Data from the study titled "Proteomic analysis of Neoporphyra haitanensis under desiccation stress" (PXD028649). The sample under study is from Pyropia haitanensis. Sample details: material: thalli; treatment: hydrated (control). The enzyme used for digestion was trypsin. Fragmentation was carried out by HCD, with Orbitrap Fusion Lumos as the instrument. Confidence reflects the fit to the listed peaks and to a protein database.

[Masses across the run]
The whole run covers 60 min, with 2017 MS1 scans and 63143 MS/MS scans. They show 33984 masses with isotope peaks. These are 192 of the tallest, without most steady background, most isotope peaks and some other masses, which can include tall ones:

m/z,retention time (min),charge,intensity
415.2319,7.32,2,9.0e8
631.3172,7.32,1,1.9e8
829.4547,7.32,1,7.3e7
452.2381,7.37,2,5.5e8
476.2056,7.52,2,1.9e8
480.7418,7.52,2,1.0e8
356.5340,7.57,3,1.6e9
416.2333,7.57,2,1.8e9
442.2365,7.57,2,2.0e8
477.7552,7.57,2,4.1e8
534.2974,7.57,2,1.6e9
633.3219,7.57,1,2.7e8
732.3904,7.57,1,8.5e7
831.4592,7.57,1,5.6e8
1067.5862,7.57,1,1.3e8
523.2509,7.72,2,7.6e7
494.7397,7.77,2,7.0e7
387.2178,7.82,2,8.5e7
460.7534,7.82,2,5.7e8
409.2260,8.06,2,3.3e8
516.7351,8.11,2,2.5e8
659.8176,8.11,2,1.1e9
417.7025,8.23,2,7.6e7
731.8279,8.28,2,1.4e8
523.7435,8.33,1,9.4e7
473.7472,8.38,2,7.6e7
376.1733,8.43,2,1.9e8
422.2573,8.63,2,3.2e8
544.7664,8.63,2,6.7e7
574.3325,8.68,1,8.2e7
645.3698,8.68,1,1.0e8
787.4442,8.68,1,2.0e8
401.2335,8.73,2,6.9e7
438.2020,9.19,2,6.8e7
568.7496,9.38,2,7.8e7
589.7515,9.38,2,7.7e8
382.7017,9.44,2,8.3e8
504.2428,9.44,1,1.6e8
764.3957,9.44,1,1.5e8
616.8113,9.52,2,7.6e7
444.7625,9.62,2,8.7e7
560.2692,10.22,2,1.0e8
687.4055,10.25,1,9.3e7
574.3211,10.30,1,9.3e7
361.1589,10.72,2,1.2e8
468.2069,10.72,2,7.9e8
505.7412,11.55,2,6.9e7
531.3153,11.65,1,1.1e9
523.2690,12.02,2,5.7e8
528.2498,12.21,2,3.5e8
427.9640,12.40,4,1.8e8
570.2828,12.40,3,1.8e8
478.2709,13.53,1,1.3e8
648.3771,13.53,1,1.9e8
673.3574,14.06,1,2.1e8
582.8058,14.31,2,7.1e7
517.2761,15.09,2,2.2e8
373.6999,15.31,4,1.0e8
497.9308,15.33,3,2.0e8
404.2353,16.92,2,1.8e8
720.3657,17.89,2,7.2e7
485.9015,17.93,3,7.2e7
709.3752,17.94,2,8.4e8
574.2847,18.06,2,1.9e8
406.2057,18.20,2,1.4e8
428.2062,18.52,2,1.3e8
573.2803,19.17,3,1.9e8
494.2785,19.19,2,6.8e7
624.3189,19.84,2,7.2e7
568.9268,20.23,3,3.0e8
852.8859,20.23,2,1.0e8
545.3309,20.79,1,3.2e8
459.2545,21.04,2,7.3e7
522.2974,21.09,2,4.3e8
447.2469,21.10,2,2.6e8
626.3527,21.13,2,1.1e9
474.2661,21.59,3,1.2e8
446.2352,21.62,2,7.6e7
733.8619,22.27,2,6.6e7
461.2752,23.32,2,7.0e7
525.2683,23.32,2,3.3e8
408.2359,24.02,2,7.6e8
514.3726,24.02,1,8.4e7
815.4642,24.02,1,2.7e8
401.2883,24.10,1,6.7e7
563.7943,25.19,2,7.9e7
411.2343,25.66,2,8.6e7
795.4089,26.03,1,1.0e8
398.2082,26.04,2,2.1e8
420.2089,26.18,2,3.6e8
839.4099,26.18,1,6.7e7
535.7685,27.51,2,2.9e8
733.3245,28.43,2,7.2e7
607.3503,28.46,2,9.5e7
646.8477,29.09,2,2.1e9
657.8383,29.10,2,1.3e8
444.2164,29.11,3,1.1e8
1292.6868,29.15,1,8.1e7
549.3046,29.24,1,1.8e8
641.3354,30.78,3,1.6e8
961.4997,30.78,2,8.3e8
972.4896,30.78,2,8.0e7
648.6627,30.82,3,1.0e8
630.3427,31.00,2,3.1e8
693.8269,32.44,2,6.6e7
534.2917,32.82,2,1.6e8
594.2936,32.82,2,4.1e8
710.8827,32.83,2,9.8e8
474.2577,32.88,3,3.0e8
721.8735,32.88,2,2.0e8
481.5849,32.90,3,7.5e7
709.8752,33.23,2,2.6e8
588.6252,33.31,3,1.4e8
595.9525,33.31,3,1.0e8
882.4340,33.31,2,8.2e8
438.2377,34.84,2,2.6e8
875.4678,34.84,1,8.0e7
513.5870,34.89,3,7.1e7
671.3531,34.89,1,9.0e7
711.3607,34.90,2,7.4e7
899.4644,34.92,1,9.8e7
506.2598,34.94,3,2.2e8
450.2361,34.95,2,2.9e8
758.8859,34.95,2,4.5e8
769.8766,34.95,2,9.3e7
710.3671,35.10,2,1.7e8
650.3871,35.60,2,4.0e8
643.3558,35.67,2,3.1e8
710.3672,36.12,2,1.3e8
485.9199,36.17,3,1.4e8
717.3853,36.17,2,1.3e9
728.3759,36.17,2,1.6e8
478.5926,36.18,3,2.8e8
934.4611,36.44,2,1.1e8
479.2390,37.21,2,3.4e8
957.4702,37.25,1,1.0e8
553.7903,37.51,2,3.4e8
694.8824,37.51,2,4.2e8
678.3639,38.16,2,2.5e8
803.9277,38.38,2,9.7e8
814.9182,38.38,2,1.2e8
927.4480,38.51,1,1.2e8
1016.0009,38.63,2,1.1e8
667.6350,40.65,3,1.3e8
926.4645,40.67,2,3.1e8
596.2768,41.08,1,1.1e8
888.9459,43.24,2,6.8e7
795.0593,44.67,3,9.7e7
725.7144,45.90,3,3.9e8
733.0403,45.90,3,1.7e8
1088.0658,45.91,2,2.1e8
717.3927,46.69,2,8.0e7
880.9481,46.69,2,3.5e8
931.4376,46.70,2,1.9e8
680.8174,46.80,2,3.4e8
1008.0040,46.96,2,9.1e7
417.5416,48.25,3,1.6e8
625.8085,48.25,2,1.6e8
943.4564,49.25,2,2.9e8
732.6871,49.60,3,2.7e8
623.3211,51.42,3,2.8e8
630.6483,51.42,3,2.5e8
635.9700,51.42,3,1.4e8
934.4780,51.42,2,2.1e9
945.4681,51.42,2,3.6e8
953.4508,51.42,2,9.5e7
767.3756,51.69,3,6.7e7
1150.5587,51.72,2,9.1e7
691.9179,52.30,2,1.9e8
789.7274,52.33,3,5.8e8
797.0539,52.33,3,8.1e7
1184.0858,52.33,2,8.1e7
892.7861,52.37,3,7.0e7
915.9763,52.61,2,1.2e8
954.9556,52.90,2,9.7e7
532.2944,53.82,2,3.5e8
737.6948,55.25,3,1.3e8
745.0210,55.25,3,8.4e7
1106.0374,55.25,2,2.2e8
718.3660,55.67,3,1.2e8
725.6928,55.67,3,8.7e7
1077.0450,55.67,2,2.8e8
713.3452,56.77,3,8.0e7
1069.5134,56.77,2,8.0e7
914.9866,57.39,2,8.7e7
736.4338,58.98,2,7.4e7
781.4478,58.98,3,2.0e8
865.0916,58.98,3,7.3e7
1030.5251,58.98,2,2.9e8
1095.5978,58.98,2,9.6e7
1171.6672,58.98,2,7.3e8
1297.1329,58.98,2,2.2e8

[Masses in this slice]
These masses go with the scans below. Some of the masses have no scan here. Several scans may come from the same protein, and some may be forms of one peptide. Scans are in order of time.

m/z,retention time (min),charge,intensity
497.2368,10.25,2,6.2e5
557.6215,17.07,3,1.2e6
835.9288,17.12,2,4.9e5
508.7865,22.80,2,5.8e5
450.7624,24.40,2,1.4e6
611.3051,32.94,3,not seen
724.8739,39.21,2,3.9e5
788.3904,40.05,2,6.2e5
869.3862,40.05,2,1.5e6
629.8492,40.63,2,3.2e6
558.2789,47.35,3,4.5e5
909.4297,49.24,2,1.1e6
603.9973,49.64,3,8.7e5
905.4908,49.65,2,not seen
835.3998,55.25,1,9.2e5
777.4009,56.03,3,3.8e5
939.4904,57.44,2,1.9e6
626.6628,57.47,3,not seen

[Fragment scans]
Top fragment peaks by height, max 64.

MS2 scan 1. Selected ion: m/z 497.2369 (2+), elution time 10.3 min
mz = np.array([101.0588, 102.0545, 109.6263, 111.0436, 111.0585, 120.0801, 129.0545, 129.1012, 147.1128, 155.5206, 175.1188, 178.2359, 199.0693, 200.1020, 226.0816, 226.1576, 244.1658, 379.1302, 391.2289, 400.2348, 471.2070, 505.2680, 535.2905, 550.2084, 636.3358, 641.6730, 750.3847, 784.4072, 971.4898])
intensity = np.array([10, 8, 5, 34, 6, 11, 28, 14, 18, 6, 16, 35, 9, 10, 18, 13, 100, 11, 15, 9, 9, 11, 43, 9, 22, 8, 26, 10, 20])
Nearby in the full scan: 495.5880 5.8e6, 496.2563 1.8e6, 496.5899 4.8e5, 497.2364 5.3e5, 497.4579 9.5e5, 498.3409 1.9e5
Matched peaks: y1 +K = 147.11, y2 +P = 244.17, y3 +F = 391.23, y5 +GS = 535.29, y6 +T = 636.34, y7 +N = 750.38, y1-H2O = 129.10, b2-H2O = 226.08, a1 = 102.05, immonium F = 120.08
Assignment: ENNTGSFPK
Match probability: 99%
From: Uncharacterized protein (I4F81_005478, A0ACC3BZK3, Pyropia yezoensis)

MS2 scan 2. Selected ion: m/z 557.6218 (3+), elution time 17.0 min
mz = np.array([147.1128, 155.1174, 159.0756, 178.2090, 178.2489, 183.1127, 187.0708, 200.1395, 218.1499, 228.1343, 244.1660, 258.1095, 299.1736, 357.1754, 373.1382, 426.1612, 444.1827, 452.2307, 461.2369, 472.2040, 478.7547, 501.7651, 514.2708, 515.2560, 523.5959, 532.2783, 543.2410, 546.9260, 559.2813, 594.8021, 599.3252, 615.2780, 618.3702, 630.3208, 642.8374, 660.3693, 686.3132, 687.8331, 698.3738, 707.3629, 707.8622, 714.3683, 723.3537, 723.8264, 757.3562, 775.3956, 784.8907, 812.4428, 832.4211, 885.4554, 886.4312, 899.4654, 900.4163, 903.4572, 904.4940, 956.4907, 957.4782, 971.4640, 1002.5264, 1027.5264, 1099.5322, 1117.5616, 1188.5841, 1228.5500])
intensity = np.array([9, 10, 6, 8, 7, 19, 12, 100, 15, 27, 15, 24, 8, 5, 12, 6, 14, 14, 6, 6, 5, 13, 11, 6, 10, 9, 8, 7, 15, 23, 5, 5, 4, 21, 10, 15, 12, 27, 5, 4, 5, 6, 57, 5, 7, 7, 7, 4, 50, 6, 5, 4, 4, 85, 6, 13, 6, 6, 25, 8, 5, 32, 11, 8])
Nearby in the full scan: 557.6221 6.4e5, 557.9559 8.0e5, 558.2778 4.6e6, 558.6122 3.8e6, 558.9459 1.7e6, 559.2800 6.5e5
Matched peaks: y6 = 618.37, y8 +GH = 812.44, y9 +S = 899.47, y10 +G = 956.49, y10++ = 478.75, y11 +A = 1027.53, y11++ = 514.27, y13++ +GI = 599.33, y14++ +S = 642.84, y15++ +E = 707.36, y15++ M+1 = 707.86
Assignment: SGLESGIAGSGHTVAATR
Match probability: 90%
From: Uncharacterized protein (I4F81_005478, A0ACC3BZK3, Pyropia yezoensis)

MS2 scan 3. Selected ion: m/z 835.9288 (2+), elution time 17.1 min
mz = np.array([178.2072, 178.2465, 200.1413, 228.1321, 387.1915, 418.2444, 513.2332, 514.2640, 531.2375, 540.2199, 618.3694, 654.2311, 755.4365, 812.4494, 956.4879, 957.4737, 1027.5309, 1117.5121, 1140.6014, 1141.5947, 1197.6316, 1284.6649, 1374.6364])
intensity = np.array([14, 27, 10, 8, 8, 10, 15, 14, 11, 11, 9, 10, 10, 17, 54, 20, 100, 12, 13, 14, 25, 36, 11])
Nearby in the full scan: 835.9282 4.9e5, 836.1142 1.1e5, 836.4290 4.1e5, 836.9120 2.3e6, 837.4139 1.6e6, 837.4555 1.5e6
Same neutral mass as scan 2, in a different charge state and at about the same time. Recurring here: that scan's y8, y10, y11 and y11++.
Matched peaks: y4 = 418.24, y8 = 812.45, y10 +GS = 956.49, y11 +A = 1027.53, y11++ = 514.26, y12 +I = 1140.60, y13 +G = 1197.63, y14 +S = 1284.66, b4 = 387.19, b6 +SG = 531.24, b6-H2O = 513.23, y12 M+1 = 1141.59
Assignment: SGLESGIAGSGHTVAATR
Match probability: 90%
From: Uncharacterized protein (I4F81_005478, A0ACC3BZK3, Pyropia yezoensis)

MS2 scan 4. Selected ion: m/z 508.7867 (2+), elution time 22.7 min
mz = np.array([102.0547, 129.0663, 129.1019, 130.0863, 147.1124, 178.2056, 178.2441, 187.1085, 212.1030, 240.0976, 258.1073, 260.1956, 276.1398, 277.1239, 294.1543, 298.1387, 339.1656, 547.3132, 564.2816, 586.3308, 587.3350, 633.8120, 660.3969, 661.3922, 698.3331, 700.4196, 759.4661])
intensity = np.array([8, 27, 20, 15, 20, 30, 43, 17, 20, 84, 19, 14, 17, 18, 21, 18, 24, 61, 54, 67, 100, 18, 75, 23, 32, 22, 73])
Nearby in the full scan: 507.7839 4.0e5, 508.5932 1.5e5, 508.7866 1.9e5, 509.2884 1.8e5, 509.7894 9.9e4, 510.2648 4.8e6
Matched peaks: y1 +K = 147.11, y2 +I = 260.20, y5 +DAT = 547.31, y6 +L = 660.40, y7 +V = 759.47, b2 +EQ = 258.11, y1-H2O = 129.10, y1-NH3 = 130.09, b2-H2O = 240.10, b3-H2O = 339.17, a1 = 102.05
Assignment: EQVLDATIK
Match probability: 99%
From: Uncharacterized protein (I4F81_005478, A0ACC3BZK3, Pyropia yezoensis)

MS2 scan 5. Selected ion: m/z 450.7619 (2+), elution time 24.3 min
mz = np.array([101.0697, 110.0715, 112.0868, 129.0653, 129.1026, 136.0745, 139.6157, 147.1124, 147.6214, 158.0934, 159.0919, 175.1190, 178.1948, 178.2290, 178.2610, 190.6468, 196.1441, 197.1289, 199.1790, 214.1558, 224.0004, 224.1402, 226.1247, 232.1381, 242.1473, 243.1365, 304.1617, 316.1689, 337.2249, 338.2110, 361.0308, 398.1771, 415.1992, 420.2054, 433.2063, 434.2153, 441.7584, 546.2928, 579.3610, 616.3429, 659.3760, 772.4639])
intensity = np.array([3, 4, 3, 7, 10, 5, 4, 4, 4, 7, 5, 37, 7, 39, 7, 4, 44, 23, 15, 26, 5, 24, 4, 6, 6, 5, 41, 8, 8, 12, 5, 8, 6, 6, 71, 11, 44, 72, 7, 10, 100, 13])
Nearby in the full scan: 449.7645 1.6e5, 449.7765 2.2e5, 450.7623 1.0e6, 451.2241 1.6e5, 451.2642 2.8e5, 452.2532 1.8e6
Matched peaks: y1 +R = 175.12, y2 +E = 304.16, y3 +E = 433.21, y4 +I = 546.29, y5 +L = 659.38, y6 +L = 772.46, b2 +QL = 242.15, y1-NH3 = 158.09, y3-H2O = 415.20, b2-H2O = 224.14, b3-H2O = 337.22, b3-NH3 = 338.21, b5-H2O = 579.36, a1 = 101.07, a2 = 214.16, parent-H2O++ = 441.76, internal IE = 243.14, immonium R-NH3 = 112.09
Assignment: QLLIEER
Match probability: 99%
From: Uncharacterized protein (I4F81_005478, A0ACC3BZK3, Pyropia yezoensis)

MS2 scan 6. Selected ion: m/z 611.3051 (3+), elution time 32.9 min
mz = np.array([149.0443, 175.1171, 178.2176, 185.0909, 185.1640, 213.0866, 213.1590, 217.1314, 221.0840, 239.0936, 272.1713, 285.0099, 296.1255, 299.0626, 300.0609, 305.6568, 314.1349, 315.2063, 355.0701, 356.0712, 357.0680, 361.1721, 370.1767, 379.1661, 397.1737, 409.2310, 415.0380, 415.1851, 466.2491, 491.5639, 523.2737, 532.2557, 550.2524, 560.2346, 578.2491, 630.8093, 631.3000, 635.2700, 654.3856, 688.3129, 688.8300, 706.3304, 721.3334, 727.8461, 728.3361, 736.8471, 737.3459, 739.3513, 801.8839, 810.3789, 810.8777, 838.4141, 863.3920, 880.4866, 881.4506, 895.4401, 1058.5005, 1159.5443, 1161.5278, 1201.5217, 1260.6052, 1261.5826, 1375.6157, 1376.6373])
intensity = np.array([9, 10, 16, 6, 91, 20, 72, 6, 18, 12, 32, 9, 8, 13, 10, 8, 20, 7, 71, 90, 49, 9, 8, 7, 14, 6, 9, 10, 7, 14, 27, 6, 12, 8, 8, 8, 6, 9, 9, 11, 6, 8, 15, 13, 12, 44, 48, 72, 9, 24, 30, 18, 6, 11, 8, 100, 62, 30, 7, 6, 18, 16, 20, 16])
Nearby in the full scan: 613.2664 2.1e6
Matched peaks: y1 +R = 175.12, y2 +P = 272.17, y3 +H = 409.23, y4 +G = 466.25, y5 +G = 523.27, y6++ +S = 305.66, y7 +E = 739.35, y7++ = 370.18, y8 +V = 838.41, y9 +G = 895.44, y10 +Y = 1058.50, y11 +T = 1159.54, y12 +T = 1260.61, y12++ = 630.81, y13 +D = 1375.62, y13++ = 688.31, y14++ +P = 736.85, y14+++ = 491.56, y15++ +F = 810.38, b2 +VL = 213.16, y7-H2O = 721.33, y7-H2O++ = 361.17, y14-H2O++ = 727.85, y14-NH3++ = 728.34, a2 = 185.16, internal PD-CO = 185.09, internal PD = 213.09, internal PDT-H2O = 296.13, internal PDT = 314.13, internal PDTT = 415.19, internal PDTTY = 578.25, internal PDTTYG = 635.27, y14++ M+1 = 737.35, y15++ M+1 = 810.88
Assignment: VLFPDTTYGVESGGHPR
Match probability: 99%
From: Uncharacterized protein (I4F81_005478, A0ACC3BZK3, Pyropia yezoensis)

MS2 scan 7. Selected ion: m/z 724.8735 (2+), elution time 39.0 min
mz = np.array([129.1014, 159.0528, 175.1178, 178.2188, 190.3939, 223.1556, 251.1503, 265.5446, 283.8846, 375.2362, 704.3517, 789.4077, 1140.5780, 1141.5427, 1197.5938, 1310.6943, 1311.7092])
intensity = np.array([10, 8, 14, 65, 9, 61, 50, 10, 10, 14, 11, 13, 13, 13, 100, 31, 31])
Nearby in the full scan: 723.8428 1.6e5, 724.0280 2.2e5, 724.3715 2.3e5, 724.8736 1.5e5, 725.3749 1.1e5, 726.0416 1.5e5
Matched peaks: y1 +R = 175.12, y3 +TV = 375.24, y9 = 1140.58, y10 +G = 1197.59, y11 +L = 1310.69, b2 +HL = 251.15, a2 = 223.16
Assignment: HLGTSYLWDTVR via the M+1 peak
Match probability: 90%
From: Uncharacterized protein (I4F81_005478, A0ACC3BZK3, Pyropia yezoensis)

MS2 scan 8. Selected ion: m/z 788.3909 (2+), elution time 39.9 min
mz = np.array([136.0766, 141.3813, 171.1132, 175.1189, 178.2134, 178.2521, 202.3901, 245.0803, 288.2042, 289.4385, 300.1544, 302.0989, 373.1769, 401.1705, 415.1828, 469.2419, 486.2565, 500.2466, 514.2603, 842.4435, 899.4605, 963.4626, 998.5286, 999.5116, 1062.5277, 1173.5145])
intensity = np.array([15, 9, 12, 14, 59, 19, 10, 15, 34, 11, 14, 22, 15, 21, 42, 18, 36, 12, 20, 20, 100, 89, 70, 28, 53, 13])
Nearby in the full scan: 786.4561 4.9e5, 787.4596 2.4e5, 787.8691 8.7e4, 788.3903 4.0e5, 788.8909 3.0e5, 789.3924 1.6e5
Matched peaks: y1 +R = 175.12, y2 +L = 288.20, y9 = 963.46, y10 +V = 1062.53, b2 +LG = 171.11, b3 +E = 300.15, b4 +D = 415.18, b5 +V = 514.26, y8-CH4SO = 842.44, y9-CH4SO = 899.46, y10-CH4SO = 998.53, a5 = 486.26, internal GED = 302.10, internal GEDV = 401.17
Assignment: LGEDVVGGGLEM(+15.99)DLR
Match probability: 99%
From: Uncharacterized protein (I4F81_005478, A0ACC3BZK3, Pyropia yezoensis)

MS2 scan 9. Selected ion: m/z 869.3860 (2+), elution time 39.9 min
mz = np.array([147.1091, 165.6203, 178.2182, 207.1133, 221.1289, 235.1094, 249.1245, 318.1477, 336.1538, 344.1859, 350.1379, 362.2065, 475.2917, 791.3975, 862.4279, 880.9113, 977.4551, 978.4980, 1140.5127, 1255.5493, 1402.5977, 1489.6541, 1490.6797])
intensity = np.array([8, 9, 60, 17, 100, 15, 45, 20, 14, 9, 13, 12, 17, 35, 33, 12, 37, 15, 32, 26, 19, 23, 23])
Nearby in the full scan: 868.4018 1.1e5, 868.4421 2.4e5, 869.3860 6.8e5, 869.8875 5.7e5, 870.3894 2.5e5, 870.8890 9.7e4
Matched peaks: y3 +TNK = 362.21, y4 +L = 475.29, y13 = 1402.60, y14 +S = 1489.65, b2 +TF = 249.12, b3 +S = 336.15, b3-H2O = 318.15, a2 = 221.13, internal FS-CO = 207.11, internal FS = 235.11, internal YDA = 350.14
Assignment: TFSYDYDAGAGDLTNK
Match probability: 90%
From: Uncharacterized protein (I4F81_005478, A0ACC3BZK3, Pyropia yezoensis)

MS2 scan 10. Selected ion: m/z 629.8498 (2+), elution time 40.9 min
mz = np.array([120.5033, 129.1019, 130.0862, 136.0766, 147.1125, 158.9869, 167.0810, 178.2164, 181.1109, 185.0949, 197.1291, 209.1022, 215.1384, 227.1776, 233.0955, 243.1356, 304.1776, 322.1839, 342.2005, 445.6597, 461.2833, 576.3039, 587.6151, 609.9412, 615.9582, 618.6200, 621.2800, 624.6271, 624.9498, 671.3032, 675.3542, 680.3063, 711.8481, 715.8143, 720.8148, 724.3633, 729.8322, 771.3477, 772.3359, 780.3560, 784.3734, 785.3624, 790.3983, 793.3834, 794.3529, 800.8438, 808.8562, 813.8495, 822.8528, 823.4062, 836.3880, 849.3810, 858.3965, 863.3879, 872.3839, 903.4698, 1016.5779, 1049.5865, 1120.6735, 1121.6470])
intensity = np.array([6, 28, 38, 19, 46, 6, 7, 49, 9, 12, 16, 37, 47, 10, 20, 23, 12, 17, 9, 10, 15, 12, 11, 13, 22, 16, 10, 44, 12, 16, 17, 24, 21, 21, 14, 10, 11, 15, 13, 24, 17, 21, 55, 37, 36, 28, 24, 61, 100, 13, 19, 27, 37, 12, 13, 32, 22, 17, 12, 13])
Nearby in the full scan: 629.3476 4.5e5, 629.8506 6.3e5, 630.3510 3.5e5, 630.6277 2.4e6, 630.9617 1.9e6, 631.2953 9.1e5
Matched peaks: y1 +K = 147.11, y4 +VTN = 461.28, y5 +D = 576.30, y6 +V = 675.35, y7 +D = 790.40, y8 +I = 903.47, y9 +L = 1016.58, b2 +EI = 243.14, y1-H2O = 129.10, y1-NH3 = 130.09, a2 = 215.14
Assignment: EILIDVDVTNK
Match probability: 99%
From: Uncharacterized protein (I4F81_005478, A0ACC3BZK3, Pyropia yezoensis)

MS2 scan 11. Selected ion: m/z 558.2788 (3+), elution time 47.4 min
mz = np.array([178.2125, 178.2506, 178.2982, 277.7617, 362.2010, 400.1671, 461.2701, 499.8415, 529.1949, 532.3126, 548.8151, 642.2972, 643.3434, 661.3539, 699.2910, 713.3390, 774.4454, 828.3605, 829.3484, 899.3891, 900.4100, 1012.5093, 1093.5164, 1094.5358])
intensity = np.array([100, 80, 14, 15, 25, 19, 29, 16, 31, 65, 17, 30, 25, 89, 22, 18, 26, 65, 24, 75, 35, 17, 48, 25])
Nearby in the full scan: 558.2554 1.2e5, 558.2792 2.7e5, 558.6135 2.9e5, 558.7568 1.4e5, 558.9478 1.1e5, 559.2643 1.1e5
Matched peaks: y3 +NTK = 362.20, y4 +V = 461.27, y5 +A = 532.31, y6 +E = 661.35, y7 +L = 774.45, b3 +DFH = 400.17, b4 +E = 529.19, b5 +L = 642.30, b7 +GE = 828.36, b8 +A = 899.39, b13++ = 713.34, y6-H2O = 643.34
Assignment: DFHELGEALEAVNTK
Match probability: 99%
From: Uncharacterized protein (I4F81_005478, A0ACC3BZK3, Pyropia yezoensis)

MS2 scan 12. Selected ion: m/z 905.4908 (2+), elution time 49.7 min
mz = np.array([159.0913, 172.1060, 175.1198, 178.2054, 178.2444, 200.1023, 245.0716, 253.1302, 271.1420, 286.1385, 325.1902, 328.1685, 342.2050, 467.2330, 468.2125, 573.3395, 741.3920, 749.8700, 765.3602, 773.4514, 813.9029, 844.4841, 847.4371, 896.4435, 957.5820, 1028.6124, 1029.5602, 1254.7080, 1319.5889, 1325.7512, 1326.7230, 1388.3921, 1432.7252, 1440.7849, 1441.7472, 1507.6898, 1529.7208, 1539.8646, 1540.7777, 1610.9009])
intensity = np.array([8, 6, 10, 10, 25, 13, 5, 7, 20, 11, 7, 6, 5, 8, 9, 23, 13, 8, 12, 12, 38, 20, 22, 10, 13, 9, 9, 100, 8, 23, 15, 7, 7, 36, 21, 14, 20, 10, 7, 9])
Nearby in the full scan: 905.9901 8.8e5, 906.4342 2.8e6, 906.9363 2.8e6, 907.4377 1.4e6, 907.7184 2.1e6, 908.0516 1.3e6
Matched peaks: y1 +R = 175.12, y5 = 573.34, y7 +SI = 773.45, y8 +A = 844.48, y9 +L = 957.58, y10 +A = 1028.61, y12 +PE = 1254.71, y13 +A = 1325.75, y14 +D = 1440.78, y15 +V = 1539.86, y16 +A = 1610.90, b2 +QA = 200.10, b3 +A = 271.14, b3-H2O = 253.13, b5-H2O = 467.23, b5-NH3 = 468.21, b8-NH3 = 765.36, a2 = 172.11
Assignment: QAAVDAPEALASIPSLTR
Match probability: 99%
From: Uncharacterized protein (I4F81_005478, A0ACC3BZK3, Pyropia yezoensis)

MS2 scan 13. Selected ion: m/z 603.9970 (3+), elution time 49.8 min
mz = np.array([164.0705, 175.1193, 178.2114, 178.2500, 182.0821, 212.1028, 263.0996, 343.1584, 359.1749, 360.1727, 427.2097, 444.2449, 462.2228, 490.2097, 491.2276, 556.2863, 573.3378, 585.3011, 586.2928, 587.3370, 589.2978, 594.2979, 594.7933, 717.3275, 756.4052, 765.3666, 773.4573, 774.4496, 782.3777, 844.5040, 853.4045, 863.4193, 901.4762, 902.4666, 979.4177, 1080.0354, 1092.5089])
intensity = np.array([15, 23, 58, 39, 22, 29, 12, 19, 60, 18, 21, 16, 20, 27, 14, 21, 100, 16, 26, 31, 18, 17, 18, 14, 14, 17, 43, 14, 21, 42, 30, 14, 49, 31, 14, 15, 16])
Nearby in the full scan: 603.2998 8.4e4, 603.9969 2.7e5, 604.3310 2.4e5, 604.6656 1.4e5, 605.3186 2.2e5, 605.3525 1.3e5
The same neutral mass as scan 12, at another charge and at about the same time. The peaks in common include scan 12's y1, y5 and y7.
Matched peaks: y1 +R = 175.12, y5 = 573.34, y7 +SI = 773.46, y8 +A = 844.50, b6 = 556.29, b8 +PE = 782.38, b9 +A = 853.40
Assignment: QAAVDAPEALASIPSLTR
Match probability: 90%
From: Uncharacterized protein (I4F81_005478, A0ACC3BZK3, Pyropia yezoensis)

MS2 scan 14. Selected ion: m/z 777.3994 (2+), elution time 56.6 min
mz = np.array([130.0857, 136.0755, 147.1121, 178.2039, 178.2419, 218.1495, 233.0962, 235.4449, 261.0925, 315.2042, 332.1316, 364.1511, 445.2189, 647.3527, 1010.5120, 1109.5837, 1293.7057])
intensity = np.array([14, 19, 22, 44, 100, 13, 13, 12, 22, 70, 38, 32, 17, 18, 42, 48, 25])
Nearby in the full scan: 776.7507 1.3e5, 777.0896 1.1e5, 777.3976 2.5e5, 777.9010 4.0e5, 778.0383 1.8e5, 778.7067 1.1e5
Matched peaks: y1 +K = 147.11, y2 +A = 218.15, y9 = 1010.51, y10 +V = 1109.58, y12 +AI = 1293.71, y12++ = 647.35, b2 +ME = 261.09, b3 +A = 332.13, b4 +I = 445.22, y1-NH3 = 130.09, a2 = 233.10
Assignment: MEAIVDDVLQTVAK, carrying a sodium ion in place of a proton (+21.982 Da) at an undetermined site
Match probability: 40%
From: Uncharacterized protein (I4F81_005478, A0ACC3BZK3, Pyropia yezoensis), if the peptide is right

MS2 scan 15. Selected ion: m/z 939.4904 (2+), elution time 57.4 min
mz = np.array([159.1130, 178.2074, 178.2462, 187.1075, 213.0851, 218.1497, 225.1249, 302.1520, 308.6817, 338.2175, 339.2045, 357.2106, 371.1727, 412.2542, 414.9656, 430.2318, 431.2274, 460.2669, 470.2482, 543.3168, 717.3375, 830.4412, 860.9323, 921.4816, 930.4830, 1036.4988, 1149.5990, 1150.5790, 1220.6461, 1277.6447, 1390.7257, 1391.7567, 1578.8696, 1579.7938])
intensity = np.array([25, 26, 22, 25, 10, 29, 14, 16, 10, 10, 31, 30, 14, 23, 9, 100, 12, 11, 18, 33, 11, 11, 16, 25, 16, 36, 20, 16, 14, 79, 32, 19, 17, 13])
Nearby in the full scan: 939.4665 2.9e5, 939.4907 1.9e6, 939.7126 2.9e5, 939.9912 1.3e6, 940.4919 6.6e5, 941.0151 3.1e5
Matched peaks: y2 +AK = 218.15, y4 +PD = 430.23, y5 +L = 543.32, y8 +SYQ = 921.48, y9 +D = 1036.50, y10 +L = 1149.60, y12 +GA = 1277.64, y13 +I = 1390.73, b2 +SV = 187.11, b4 +IG = 357.21, b4-H2O = 339.20, b5-H2O = 470.25, a2 = 159.11, parent-H2O++ = 930.48, internal IGM = 302.15
Assignment: SVIGMIGALDSYQLPDAK
Match probability: 99%
From: Uncharacterized protein (I4F81_005478, A0ACC3BZK3, Pyropia yezoensis)

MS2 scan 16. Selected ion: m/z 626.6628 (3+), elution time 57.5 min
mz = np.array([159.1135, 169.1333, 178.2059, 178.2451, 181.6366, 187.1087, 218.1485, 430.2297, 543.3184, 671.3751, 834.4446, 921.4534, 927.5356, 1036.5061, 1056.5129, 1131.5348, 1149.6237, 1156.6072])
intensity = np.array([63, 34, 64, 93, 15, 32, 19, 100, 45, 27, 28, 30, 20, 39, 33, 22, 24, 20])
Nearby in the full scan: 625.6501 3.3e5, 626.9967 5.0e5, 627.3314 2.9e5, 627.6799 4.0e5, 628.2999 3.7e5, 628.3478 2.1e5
Same neutral mass as scan 15, in a different charge state and at about the same time. The peaks in common include scan 15's b2, y2, y4, y5 and y9.
Matched peaks: y2 +AK = 218.15, y4 +PD = 430.23, y5 +L = 543.32, y6 +Q = 671.38, y7 +Y = 834.44, y8 +S = 921.45, y9 +D = 1036.51, b2 +SV = 187.11, a2 = 159.11
Assignment: SVIGMIGALDSYQLPDAK
Match probability: 90%
From: Uncharacterized protein (I4F81_005478, A0ACC3BZK3, Pyropia yezoensis)

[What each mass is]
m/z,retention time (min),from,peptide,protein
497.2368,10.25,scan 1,ENNTGSFPK,Uncharacterized protein (A0ACC3BZK3)
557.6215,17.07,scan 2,SGLESGIAGSGHTVAATR,Uncharacterized protein (A0ACC3BZK3)
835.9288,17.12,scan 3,SGLESGIAGSGHTVAATR,Uncharacterized protein (A0ACC3BZK3)
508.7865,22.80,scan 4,EQVLDATIK,Uncharacterized protein (A0ACC3BZK3)
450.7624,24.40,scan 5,QLLIEER,Uncharacterized protein (A0ACC3BZK3)
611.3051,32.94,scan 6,VLFPDTTYGVESGGHPR,Uncharacterized protein (A0ACC3BZK3)
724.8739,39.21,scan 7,HLGTSYLWDTVR via the M+1 peak,Uncharacterized protein (A0ACC3BZK3)
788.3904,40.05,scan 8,LGEDVVGGGLEM(+15.99)DLR,Uncharacterized protein (A0ACC3BZK3)
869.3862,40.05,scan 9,TFSYDYDAGAGDLTNK,Uncharacterized protein (A0ACC3BZK3)
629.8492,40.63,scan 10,EILIDVDVTNK,Uncharacterized protein (A0ACC3BZK3)
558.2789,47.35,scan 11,DFHELGEALEAVNTK,Uncharacterized protein (A0ACC3BZK3)
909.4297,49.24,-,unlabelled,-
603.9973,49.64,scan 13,QAAVDAPEALASIPSLTR,Uncharacterized protein (A0ACC3BZK3)
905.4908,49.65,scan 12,QAAVDAPEALASIPSLTR,Uncharacterized protein (A0ACC3BZK3)
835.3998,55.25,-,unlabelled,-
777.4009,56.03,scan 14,MEAIVDDVLQTVAK with a sodium ion in place of a proton (+21.982 Da); the site is not settled (only a guess),"Uncharacterized protein (A0ACC3BZK3), if the peptide is right"
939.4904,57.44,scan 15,SVIGMIGALDSYQLPDAK,Uncharacterized protein (A0ACC3BZK3)
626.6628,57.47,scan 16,SVIGMIGALDSYQLPDAK,Uncharacterized protein (A0ACC3BZK3)

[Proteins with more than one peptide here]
- Scans 1, 2, 3, 4, 5, 6, 7, 8, 9, 10, 11, 12, 13, 15 and 16: 12 peptides of Uncharacterized protein (I4F81_005478, A0ACC3BZK3, Pyropia yezoensis). These scans cover residues 219-235, 302-317, 364-378, 431-439, 544-561, 688-698, 703-727, 864-875, 931-948 and 970-993 of its 1024 residues. Scan 14 may belong here too.